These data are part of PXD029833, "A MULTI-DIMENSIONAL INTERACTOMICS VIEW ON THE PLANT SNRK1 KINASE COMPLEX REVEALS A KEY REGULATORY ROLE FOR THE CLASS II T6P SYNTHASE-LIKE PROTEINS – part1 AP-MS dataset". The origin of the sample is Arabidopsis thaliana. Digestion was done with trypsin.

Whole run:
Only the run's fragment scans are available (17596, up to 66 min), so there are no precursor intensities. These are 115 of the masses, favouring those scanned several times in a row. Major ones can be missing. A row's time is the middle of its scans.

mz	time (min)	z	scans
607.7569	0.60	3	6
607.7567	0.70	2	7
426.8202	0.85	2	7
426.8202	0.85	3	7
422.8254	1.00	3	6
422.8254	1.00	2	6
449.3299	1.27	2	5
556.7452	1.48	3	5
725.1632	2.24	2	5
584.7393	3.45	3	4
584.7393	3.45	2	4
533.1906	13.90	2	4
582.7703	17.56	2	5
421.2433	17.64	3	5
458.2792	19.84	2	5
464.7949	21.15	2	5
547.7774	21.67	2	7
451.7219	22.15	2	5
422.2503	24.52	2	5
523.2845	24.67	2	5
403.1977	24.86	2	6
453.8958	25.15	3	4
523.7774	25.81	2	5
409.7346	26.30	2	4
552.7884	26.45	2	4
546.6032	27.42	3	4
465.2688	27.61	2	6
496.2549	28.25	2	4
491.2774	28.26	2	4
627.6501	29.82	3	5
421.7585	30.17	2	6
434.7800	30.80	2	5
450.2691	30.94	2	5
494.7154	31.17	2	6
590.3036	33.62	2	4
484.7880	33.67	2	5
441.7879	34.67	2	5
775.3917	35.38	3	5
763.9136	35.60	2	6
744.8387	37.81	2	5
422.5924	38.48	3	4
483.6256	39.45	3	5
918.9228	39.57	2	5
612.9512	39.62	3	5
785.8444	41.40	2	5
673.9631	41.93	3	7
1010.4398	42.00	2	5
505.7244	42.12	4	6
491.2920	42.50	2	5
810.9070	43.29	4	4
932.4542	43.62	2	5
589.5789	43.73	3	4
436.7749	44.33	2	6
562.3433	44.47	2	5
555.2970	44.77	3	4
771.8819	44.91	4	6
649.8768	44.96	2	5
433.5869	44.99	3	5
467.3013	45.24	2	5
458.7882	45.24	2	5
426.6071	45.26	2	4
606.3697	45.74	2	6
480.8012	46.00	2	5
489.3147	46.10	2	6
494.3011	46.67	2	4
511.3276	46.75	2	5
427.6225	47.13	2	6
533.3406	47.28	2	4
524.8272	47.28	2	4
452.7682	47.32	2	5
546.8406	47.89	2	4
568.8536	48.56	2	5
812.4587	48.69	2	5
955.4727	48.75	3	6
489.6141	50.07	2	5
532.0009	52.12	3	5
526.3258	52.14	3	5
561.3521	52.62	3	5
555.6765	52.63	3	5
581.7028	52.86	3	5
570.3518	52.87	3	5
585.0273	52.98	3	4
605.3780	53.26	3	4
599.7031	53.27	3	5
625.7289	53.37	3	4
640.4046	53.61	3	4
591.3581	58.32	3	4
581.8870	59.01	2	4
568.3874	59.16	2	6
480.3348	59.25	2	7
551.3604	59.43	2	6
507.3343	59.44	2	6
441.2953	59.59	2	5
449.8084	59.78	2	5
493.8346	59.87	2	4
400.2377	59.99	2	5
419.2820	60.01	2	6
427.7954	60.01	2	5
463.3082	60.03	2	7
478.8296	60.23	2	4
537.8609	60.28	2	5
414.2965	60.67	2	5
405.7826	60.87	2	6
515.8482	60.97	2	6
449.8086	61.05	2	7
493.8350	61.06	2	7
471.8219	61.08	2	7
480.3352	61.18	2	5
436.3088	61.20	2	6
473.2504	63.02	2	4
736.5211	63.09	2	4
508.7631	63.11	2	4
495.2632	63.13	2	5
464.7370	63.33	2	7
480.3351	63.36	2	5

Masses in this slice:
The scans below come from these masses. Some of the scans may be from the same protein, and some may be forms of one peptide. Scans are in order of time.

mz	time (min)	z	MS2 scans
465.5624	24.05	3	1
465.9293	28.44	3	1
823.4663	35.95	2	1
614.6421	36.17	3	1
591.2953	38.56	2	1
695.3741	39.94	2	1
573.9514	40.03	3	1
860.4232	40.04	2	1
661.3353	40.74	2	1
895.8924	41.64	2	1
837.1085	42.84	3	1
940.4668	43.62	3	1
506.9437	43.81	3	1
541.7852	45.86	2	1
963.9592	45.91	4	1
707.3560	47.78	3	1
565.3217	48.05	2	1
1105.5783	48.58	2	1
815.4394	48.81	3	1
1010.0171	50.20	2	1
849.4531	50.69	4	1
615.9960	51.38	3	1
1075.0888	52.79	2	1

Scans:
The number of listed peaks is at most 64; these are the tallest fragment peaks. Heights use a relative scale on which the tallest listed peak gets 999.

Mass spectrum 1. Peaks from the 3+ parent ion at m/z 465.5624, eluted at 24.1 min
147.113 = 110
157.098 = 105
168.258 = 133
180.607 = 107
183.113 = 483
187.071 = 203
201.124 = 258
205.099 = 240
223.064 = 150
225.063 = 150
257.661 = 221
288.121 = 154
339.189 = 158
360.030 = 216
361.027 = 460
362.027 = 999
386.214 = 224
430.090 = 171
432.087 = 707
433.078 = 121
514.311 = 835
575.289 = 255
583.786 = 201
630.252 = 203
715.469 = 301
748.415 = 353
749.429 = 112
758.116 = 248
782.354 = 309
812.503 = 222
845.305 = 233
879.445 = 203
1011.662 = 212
Ion assignments: 147.11 (y1 +K), 514.31 (y4 +PNR), 257.66 (y4++), 339.19 (y5++ +Y), 748.42 (y6 +A), 879.45 (y7 +M), 583.79 (y10++ +GET), 201.12 (a2), 288.12 (int. GET)
Peptide: EVGETMAYPNRK [0.99]

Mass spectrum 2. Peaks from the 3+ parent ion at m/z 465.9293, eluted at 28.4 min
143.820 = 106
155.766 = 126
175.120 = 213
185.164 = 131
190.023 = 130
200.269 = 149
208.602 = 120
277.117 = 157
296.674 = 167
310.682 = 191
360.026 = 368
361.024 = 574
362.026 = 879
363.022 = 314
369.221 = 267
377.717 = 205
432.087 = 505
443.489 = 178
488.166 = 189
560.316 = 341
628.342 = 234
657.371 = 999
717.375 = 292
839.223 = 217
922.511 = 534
Ion assignments: 175.12 (y1 +R), 560.32 (y5), 657.37 (y6 +P), 377.72 (y7++ +P), 922.51 (y9 +PA)
Peptide: FPTKPAPPSQAVR [0.90]

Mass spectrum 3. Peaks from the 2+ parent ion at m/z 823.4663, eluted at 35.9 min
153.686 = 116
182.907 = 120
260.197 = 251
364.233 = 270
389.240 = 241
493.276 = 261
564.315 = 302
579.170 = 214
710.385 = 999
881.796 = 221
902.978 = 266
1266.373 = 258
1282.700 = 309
Ion assignments: 260.20 (y2 +LK), 389.24 (y3 +E), 1282.70 (y12), 710.39 (y13++ +H), 364.23 (b3 +LLH), 493.28 (b4 +E), 564.32 (b5 +A)
Peptide: LLHEASGHIVTVELK [0.90]

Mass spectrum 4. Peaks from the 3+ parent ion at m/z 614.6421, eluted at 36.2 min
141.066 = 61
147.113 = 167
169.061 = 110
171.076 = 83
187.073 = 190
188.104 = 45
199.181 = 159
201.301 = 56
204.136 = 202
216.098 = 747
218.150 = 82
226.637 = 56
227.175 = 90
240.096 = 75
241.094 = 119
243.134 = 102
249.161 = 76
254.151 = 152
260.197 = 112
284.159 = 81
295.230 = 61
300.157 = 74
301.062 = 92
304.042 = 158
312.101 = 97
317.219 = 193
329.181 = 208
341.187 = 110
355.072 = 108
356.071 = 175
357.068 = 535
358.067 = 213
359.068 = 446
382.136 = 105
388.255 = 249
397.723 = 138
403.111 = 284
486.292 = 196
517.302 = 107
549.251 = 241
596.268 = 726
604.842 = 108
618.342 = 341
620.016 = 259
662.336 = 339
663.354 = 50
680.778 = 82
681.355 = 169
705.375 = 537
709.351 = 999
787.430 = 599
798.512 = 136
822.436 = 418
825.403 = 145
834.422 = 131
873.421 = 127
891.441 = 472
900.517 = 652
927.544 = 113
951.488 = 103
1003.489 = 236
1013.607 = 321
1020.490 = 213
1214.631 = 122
Ion assignments: 147.11 (y1 +K), 204.14 (y2 +G), 317.22 (y3 +L), 388.26 (y4 +A), 517.30 (y5 +E), 618.34 (y6 +T), 705.38 (y7 +S), 834.42 (y8 +E), 891.44 (y9 +G), 1020.49 (y10 +E), 596.27 (b5), 709.35 (b6 +L), 822.44 (b7 +I), 951.49 (b8 +E), 873.42 (y9-H2O), 681.36 (a6), 300.16 (int. IEG), 382.14 (int. DHE)
Peptide: ITDHELIEGESTEALGK [0.99]

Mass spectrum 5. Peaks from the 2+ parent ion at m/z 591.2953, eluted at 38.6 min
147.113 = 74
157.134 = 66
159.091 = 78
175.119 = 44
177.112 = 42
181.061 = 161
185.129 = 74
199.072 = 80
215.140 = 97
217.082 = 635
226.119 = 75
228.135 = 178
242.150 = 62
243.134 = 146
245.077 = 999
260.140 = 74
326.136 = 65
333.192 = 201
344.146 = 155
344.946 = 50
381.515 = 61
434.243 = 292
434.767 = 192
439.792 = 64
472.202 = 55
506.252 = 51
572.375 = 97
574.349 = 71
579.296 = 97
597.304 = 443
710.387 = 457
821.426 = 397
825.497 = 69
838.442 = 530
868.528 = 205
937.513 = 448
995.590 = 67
Ion assignments: 147.11 (y1 +K), 333.19 (y2 +W), 434.24 (y3 +T), 597.30 (y4 +Y), 710.39 (y5 +I), 838.44 (y6 +Q), 937.51 (y7 +V), 245.08 (b2 +DE), 344.15 (b3 +V), 472.20 (b4 +Q), 579.30 (y4-H2O), 821.43 (y6-NH3), 326.14 (b3-H2O), 217.08 (a2), 228.14 (int. VQ), 242.15 (int. QI), 159.09 (W immonium)
Peptide: DEVQIYTWK [0.99]

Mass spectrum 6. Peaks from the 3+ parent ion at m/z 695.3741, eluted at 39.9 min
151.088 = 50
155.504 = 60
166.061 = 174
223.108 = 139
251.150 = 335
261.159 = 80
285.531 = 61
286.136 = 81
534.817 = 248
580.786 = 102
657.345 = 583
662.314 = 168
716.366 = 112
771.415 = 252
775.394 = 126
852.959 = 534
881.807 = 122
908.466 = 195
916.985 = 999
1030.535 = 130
Ion assignments: 534.82 (y9++), 771.42 (y14++), 852.96 (y15++ +Y), 916.99 (y16++ +Q), 657.35 (y17+++ +H), 251.15 (b2 +IH), 908.47 (y16-NH3++)
Peptide: IHQYSLASDIAQSQLRPR as its M+1 isotope [0.60]

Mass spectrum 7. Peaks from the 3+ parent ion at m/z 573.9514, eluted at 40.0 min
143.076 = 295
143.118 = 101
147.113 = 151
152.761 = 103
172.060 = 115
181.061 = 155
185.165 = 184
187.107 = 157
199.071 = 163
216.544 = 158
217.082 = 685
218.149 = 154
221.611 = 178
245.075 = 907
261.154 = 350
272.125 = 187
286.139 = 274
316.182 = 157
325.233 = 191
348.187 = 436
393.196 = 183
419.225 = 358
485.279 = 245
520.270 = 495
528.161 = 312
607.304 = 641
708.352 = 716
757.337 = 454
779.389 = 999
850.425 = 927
Ion assignments: 147.11 (y1 +K), 261.15 (y3 +GG), 348.19 (y4 +S), 419.23 (y5 +A), 520.27 (y6 +T), 607.30 (y7 +S), 708.35 (y8 +T), 779.39 (y9 +A), 850.43 (y10 +A), 245.08 (b2 +DE), 757.34 (b8), 187.11 (y2-NH3), 217.08 (a2), 272.13 (int. GDV), 286.14 (int. LGD)
Peptide: DELGDVAGLAATSTASGGK [0.99]

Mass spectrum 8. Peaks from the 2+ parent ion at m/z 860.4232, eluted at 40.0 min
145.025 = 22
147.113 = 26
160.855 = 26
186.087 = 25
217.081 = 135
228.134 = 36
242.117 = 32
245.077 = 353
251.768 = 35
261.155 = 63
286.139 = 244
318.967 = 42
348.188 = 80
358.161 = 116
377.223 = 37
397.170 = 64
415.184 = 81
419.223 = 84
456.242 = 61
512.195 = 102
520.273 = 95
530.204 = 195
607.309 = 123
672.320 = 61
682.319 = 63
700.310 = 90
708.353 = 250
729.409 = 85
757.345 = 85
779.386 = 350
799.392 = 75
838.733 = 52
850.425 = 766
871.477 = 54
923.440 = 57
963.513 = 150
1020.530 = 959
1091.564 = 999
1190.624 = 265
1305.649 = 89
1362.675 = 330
Same neutral mass as scan 7, at another charge and at about the same time. Shared peaks include that scan's y3, y4, y5, y6, y7, y8, y9 and y10.
Ion assignments: 147.11 (y1 +K), 261.16 (y3 +GG), 348.19 (y4 +S), 419.22 (y5 +A), 520.27 (y6 +T), 607.31 (y7 +S), 708.35 (y8 +T), 779.39 (y9 +A), 850.43 (y10 +A), 963.51 (y11 +L), 1020.53 (y12 +G), 1091.56 (y13 +A), 1190.62 (y14 +V), 1305.65 (y15 +D), 1362.68 (y16 +G), 245.08 (b2 +DE), 358.16 (b3 +L), 415.18 (b4 +G), 530.20 (b5 +D), 700.31 (b7 +VA), 757.35 (b8 +G), 397.17 (b4-H2O), 512.20 (b5-H2O), 923.44 (b10-H2O), 217.08 (a2), 672.32 (a7), 228.13 (int. VAG), 286.14 (int. LGD)
Peptide: DELGDVAGLAATSTASGGK [0.99]

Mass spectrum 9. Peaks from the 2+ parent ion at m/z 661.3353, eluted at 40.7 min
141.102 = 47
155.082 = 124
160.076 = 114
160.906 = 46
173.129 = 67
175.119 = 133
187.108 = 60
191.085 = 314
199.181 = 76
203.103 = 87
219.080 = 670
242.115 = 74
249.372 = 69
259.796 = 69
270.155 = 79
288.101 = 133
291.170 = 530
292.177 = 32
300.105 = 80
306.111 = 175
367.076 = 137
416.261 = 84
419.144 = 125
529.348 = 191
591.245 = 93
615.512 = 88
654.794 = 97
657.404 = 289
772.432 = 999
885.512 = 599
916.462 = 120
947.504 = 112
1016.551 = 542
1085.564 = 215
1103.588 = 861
Ion assignments: 175.12 (y1 +R), 416.26 (y3 +QL), 529.35 (y4 +L), 657.40 (y5 +Q), 772.43 (y6 +D), 885.51 (y7 +I), 1016.55 (y8 +M), 1103.59 (y9 +S), 219.08 (b2 +M[Oxidation]A), 306.11 (b3 +S), 155.08 (b2-CH4SO), 242.12 (b3-CH4SO), 288.10 (b3-H2O), 419.14 (b4-H2O), 191.09 (a2)
Peptide: M[Oxidation]ASMIDQLQLR [0.99]

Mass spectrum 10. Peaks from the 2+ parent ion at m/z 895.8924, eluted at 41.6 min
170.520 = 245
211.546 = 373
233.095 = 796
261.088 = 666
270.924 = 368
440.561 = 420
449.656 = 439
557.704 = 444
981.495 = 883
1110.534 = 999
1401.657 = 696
Ion assignments: 981.50 (y9), 1110.53 (y10 +E), 1401.66 (y13 +SGF), 261.09 (b2 +ME), 233.10 (a2)
Peptide: MEESGFESTTISDVMK [0.90]

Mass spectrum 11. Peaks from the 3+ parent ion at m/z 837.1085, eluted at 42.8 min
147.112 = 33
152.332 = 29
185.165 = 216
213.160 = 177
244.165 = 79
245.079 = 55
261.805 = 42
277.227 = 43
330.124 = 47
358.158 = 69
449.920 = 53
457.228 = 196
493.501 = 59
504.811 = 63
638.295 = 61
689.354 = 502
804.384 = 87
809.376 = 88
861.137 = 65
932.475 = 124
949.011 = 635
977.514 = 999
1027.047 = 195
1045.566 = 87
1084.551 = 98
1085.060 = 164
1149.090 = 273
Ion assignments: 689.35 (y6), 804.38 (y7 +D), 932.48 (y8 +K), 1045.57 (y9 +I), 949.01 (y17++), 977.51 (y18++ +G), 1027.05 (y19++ +V), 1084.55 (y20++ +D), 1149.09 (y21++ +E), 213.16 (b2 +VI), 457.23 (b4 +ED), 185.17 (a2), 245.08 (int. ED), 358.16 (int. IED), 1085.06 (y20++ M+1)
Peptide: VIEDVGPGVENIELIKDPTNTTR [0.90]

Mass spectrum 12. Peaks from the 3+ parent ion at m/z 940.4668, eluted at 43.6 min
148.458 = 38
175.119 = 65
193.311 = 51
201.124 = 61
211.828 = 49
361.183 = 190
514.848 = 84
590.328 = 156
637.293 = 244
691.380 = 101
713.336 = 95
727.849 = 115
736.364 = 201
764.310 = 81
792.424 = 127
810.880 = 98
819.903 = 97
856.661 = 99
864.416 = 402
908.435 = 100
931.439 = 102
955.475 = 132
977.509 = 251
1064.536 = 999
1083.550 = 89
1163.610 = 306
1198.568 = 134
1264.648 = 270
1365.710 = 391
Ion assignments: 175.12 (y1 +R), 361.18 (y3 +GE), 637.29 (y5 +FE), 736.36 (y6 +V), 864.42 (y7 +Q), 977.51 (y8 +I), 1064.54 (y9 +S), 1163.61 (y10 +V), 1264.65 (y11 +T), 1365.71 (y12 +T), 590.33 (b5), 691.38 (b6 +T), 792.42 (b7 +T), 955.48 (b8 +Y), 1083.55 (b9 +Q), 1198.57 (b10 +D), 727.85 (b12++ +QQ), 819.90 (b14-H2O++), 201.12 (int. TV)
Peptide: KSQVFTTYQDQQTTVSIQVFEGER [0.99]

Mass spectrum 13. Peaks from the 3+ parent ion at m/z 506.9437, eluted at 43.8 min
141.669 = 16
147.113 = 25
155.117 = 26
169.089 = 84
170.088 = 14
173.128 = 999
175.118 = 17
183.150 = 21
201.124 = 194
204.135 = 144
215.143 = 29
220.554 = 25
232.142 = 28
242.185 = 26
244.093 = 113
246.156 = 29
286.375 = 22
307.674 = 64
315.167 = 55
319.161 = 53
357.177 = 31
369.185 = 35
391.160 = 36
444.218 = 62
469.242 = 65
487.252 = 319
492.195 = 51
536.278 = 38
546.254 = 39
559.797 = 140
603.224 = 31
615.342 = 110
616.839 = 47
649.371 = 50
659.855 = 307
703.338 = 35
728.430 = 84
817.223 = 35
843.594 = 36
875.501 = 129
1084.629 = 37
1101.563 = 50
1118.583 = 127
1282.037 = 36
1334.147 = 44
Ion assignments: 147.11 (y1 +K), 204.14 (y2 +G), 319.16 (y3 +D), 487.25 (y5 +PA), 615.34 (y6 +K), 728.43 (y7 +L), 875.50 (y8 +F), 1118.58 (y10 +NE), 559.80 (y10++), 659.86 (y12++ +SI), 201.12 (b2 +SL), 469.24 (y5-H2O), 1101.56 (y10-NH3), 173.13 (a2), 242.19 (int. LK), 244.09 (int. NE), 315.17 (int. SIN), 357.18 (int. INE), 391.16 (int. NEF)
Peptide: SLSINEFLKPADGK [0.99]

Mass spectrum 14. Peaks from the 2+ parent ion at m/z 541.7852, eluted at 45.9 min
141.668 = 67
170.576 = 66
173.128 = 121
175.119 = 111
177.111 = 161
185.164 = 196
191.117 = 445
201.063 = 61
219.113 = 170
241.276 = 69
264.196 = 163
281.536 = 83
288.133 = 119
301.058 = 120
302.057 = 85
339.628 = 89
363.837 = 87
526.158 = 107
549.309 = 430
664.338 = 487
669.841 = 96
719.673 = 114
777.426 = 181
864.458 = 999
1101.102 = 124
Ion assignments: 175.12 (y1 +R), 549.31 (y4 +FNL), 664.34 (y5 +D), 777.43 (y6 +L), 864.46 (y7 +S), 219.11 (b2 +AF), 288.13 (b3-H2O), 191.12 (a2)
Peptide: AFSLDFNLR [0.99]

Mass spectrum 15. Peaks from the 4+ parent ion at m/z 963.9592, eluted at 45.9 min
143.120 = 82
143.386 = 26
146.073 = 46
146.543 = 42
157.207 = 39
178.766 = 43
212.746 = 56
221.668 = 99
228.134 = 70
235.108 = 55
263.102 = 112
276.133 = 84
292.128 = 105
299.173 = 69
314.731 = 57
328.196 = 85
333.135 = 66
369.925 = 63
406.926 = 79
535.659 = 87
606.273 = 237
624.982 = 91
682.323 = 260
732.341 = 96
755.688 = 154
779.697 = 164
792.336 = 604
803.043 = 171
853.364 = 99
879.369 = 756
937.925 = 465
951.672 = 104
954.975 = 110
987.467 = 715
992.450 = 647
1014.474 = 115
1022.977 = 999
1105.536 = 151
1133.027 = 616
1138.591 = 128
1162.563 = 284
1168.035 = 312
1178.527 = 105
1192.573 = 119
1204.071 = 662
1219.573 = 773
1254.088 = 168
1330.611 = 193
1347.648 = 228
Ion assignments: 606.27 (y6), 792.34 (y8 +GE), 879.37 (y9 +S), 992.45 (y10 +L), 1105.54 (y11 +I), 1162.56 (y12 +G), 1219.57 (y13 +G), 1347.65 (y14 +Q), 263.10 (b2 +DF), 853.36 (b7), 1192.57 (b10 +PNK), 937.93 (b17++), 987.47 (b18++ +V), 1022.98 (b19++ +A), 682.32 (b19+++), 1133.03 (b21++ +YG), 755.69 (b21+++), 1204.07 (b23++ +AA), 803.04 (b23+++), 1330.61 (y14-NH3), 1014.47 (b19-NH3++), 235.11 (a2), 228.13 (int. VQ), 292.13 (int. AYG), 299.17 (int. AVQ)
Peptide: DFFEGKEPNKGVNPDEAVAYGAAVQGGILSGEGGDETK [0.90]

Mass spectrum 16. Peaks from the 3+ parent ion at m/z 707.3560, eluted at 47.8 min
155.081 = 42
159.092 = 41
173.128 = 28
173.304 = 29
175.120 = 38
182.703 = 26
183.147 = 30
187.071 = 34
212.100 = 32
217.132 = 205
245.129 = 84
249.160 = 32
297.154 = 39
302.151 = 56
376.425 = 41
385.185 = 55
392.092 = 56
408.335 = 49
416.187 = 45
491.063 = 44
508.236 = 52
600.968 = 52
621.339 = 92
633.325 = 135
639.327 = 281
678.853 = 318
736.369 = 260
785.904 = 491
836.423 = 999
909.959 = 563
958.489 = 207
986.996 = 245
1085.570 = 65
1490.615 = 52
Ion assignments: 175.12 (y1 +R), 1085.57 (y9), 621.34 (y10++ +R), 678.85 (y11++ +D), 736.37 (y12++ +D), 785.90 (y13++ +V), 836.42 (y14++ +T), 909.96 (y15++ +F), 958.49 (y16++ +P), 639.33 (y16+++), 987.00 (y17++ +G), 302.15 (b3 +FGP), 155.08 (int. GP), 187.07 (int. GE), 217.13 (int. PF-CO), 245.13 (int. PF), 159.09 (W immonium)
Peptide: FGPFTVDDRPGEQWISLR [0.99]

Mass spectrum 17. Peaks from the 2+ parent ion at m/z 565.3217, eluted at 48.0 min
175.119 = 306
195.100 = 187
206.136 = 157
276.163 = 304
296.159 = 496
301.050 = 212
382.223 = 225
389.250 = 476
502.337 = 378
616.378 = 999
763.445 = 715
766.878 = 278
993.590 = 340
Ion assignments: 175.12 (y1 +R), 276.16 (y2 +T), 389.25 (y3 +I), 502.34 (y4 +I), 616.38 (y5 +N), 763.45 (y6 +F), 382.22 (y6++), 296.16 (b3 +[Gln->pyro-Glu]-QAL)
Peptide: [Gln->pyro-Glu]-QALAFNIITR [0.99]

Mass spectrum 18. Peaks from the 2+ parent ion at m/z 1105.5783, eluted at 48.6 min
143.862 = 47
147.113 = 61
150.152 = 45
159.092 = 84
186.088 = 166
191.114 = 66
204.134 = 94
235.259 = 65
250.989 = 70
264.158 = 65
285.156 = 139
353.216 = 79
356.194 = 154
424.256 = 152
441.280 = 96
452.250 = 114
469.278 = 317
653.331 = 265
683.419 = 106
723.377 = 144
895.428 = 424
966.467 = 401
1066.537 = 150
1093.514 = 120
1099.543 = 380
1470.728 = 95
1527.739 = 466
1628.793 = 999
Ion assignments: 147.11 (y1 +K), 204.13 (y2 +G), 653.33 (y6), 1099.54 (y10), 1470.73 (y15), 1527.74 (y16 +G), 1628.79 (y17 +T), 186.09 (b2 +GQ), 285.16 (b3 +V), 356.19 (b4 +A), 469.28 (b5 +L), 452.25 (b5-NH3), 441.28 (a5)
Peptide: GQVALITGGGSGIGFEISSQFGK [0.99]

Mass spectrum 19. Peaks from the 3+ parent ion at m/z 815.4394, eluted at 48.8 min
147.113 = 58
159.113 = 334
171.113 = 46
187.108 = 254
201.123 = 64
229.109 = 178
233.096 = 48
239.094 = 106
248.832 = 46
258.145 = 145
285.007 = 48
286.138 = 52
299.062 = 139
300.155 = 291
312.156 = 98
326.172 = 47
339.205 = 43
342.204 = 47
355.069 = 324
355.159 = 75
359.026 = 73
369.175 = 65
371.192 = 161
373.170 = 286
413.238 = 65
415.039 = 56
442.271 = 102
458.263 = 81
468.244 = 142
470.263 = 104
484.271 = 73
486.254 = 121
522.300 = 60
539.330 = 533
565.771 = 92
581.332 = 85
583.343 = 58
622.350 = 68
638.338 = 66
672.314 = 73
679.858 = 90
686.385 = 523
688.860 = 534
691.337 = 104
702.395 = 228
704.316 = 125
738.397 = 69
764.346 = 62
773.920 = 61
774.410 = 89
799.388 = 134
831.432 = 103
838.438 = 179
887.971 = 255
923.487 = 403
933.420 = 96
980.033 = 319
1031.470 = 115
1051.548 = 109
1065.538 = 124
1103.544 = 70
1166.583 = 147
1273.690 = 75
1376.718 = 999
Ion assignments: 147.11 (y1 +K), 686.39 (y6), 1051.55 (y9 +HID), 1166.58 (y10 +D), 1376.72 (y12 +PL), 688.86 (y12++), 738.40 (y13++ +V), 773.92 (y14++ +A), 838.44 (y15++ +E), 887.97 (y16++ +V), 923.49 (y17++ +A), 980.03 (y18++ +I), 187.11 (b2 +SV), 258.15 (b3 +A), 373.17 (b4 +D), 486.25 (b5 +I), 679.86 (y12-H2O++), 355.16 (b4-H2O), 468.24 (b5-H2O), 581.33 (b6-H2O), 159.11 (a2), 458.26 (a5), 171.11 (int. VA), 286.14 (int. VAD), 300.16 (int. ADI), 326.17 (int. PLD), 342.20 (int. DII), 371.19 (int. AVEA), 413.24 (int. ADII), 691.34 (int. PLDHID)
Peptide: SVADIIAVEAVPLDHIDPSQVQK [0.99]

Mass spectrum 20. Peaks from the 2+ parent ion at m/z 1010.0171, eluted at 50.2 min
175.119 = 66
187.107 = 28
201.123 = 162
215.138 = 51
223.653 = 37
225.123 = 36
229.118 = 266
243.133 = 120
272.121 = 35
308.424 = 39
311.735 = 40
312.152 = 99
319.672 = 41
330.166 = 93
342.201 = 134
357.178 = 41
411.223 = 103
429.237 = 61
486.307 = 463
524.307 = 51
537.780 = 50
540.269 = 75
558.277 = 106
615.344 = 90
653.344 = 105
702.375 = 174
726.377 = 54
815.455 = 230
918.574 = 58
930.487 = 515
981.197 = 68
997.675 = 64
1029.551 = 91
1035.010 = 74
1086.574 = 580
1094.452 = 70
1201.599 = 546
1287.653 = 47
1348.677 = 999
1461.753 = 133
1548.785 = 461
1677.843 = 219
Ion assignments: 175.12 (y1 +R), 486.31 (y4 +PLT), 615.34 (y5 +E), 702.38 (y6 +S), 815.46 (y7 +L), 930.49 (y8 +D), 1029.55 (y9 +V), 1086.57 (y10 +G), 1201.60 (y11 +D), 1348.68 (y12 +F), 1461.75 (y13 +L), 1548.79 (y14 +S), 1677.84 (y15 +E), 229.12 (b2 +VE), 342.20 (b3 +I), 558.28 (b5 +ES), 540.27 (b5-H2O), 653.34 (b6-H2O), 201.12 (a2), 215.14 (int. LT), 225.12 (int. EI-H2O), 243.13 (int. EI), 272.12 (int. DGV), 312.15 (int. IES-H2O), 330.17 (int. IES)
Peptide: VEIESLFDGVDLSEPLTR [0.99]

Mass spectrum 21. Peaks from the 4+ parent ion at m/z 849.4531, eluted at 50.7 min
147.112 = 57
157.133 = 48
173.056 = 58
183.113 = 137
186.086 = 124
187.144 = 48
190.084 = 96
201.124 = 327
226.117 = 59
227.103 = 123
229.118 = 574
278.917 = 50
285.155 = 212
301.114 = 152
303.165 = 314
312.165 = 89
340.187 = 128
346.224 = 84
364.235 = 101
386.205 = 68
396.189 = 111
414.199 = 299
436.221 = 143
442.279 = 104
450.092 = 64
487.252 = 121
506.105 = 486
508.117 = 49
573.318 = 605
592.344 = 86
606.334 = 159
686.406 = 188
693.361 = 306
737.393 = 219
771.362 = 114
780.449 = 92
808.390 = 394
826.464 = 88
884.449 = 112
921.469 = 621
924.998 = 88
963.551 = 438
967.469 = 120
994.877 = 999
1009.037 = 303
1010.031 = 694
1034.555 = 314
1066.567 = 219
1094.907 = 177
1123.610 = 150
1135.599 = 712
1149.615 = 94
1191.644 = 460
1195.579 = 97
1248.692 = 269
Ion assignments: 147.11 (y1 +K), 436.22 (y4 +GMT), 606.33 (y6 +GI), 693.36 (y7 +S), 808.39 (y8 +D), 921.47 (y9 +I), 1034.56 (y10 +I), 1135.60 (y11 +T), 1248.69 (y12 +L), 1010.03 (y19++), 1066.57 (y20++ +I), 1191.64 (y22++ +HI), 229.12 (b2 +LD), 414.20 (b4 +GQ), 396.19 (b4-H2O), 201.12 (a2), 386.21 (a4), 173.06 (int. DG), 186.09 (int. GQ), 226.12 (int. QP), 227.10 (int. PE), 301.11 (int. DGQ), 340.19 (int. PEL), 364.24 (int. IHI), 487.25 (int. PELF)
Peptide: LDGQPELFIHIIPDKTNNTLTIIDSGIGMTK [0.90]

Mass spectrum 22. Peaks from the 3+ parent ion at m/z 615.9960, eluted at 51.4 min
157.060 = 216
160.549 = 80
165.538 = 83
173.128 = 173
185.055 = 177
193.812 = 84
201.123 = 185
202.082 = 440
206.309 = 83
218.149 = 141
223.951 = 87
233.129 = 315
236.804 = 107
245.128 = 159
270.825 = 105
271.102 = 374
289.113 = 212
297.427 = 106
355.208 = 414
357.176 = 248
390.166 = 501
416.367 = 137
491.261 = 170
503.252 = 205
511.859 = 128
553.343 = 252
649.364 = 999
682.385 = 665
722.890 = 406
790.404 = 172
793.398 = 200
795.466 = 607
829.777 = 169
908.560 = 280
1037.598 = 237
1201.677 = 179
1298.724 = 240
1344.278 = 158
Ion assignments: 218.15 (y2 +AK), 355.21 (y3 +H), 553.34 (y5 +VV), 682.39 (y6 +E), 795.47 (y7 +L), 908.56 (y8 +L), 1037.60 (y9 +E), 649.36 (y11++ +PY), 722.89 (y12++ +F), 202.08 (b2 +SN), 289.11 (b3 +S), 201.12 (y2-NH3), 185.06 (b2-NH3), 271.10 (b3-H2O), 245.13 (int. FP), 390.17 (int. PYE), 503.25 (int. PYEL)
Peptide: SNSLFPYELLEVVHAK [0.99]

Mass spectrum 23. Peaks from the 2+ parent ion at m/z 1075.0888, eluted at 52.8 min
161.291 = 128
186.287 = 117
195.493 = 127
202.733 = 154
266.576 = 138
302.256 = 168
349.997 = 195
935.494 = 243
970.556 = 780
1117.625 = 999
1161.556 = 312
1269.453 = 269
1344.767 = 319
Ion assignments: 970.56 (y9), 1117.63 (y10 +F), 1344.77 (y12 +NI)
Peptide: LATIMFQNIFPAIDINTVK [0.60]

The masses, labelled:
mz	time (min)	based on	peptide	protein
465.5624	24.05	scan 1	EVGETMAYPNRK	At2g45640
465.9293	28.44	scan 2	FPTKPAPPSQAVR	RGGC
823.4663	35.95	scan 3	LLHEASGHIVTVELK	SMD3B
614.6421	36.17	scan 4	ITDHELIEGESTEALGK	Uncharacterized protein (A0A178WL35)
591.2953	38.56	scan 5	DEVQIYTWK	At2g45640
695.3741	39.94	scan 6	IHQYSLASDIAQSQLRPR as its M+1 isotope (uncertain)	PPAN, if the peptide is right
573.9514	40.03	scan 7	DELGDVAGLAATSTASGGK	At2g37990
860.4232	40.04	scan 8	DELGDVAGLAATSTASGGK	At2g37990
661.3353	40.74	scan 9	M[Oxidation]ASMIDQLQLR	TIM9
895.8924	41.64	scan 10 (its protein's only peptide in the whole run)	MEESGFESTTISDVMK	CBSX3 (rests on one peptide)
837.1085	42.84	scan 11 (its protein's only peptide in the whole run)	VIEDVGPGVENIELIKDPTNTTR	LIF2 (rests on one peptide)
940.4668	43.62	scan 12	KSQVFTTYQDQQTTVSIQVFEGER	BIP2 (or a close relative)
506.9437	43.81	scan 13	SLSINEFLKPADGK	RGGC (or a close relative)
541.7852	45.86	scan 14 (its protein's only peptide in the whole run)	AFSLDFNLR	YY1 (rests on one peptide)
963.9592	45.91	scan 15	DFFEGKEPNKGVNPDEAVAYGAAVQGGILSGEGGDETK	BIP2 (or a close relative)
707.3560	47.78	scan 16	FGPFTVDDRPGEQWISLR	Defective in cullin neddylation protein (A0A7G2DTI4)
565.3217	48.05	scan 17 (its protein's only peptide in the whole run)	[Gln->pyro-Glu]-QALAFNIITR	hypothetical protein (A0A7G2F951) (rests on one peptide)
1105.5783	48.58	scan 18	GQVALITGGGSGIGFEISSQFGK	2,4-dienoyl-CoA reductase [(3E)-enoyl-CoA-producing] (A0A178V7H2)
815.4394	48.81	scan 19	SVADIIAVEAVPLDHIDPSQVQK	At5g47030
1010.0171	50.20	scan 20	VEIESLFDGVDLSEPLTR	BIP2
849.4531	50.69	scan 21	LDGQPELFIHIIPDKTNNTLTIIDSGIGMTK	HSP90-3 (or a close relative)
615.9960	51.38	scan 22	SNSLFPYELLEVVHAK	CYS6
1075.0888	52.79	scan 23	LATIMFQNIFPAIDINTVK (uncertain)	PPAN, if the peptide is right

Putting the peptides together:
- Scans 1 and 5: 2 peptides of Histone deacetylase complex subunit SAP18 (At2g45640, O64644). These scans cover residues 67-75 and 117-128 of its 152 residues.
- Scans 2 and 13: 2 peptides of RGG repeats nuclear RNA binding protein C (RGGC, Q9LVT8). These scans cover residues 43-55 and 299-312 of its 357 residues. 1 of the peptides could also come from a close relative.
- Scans 12, 15 and 20: 3 peptides of Heat shock 70 kDa protein BIP2 (BIP2, Q39043). These scans cover residues 313-330, 383-420 and 455-478 of its 668 residues. 2 of the peptides could also come from a close relative.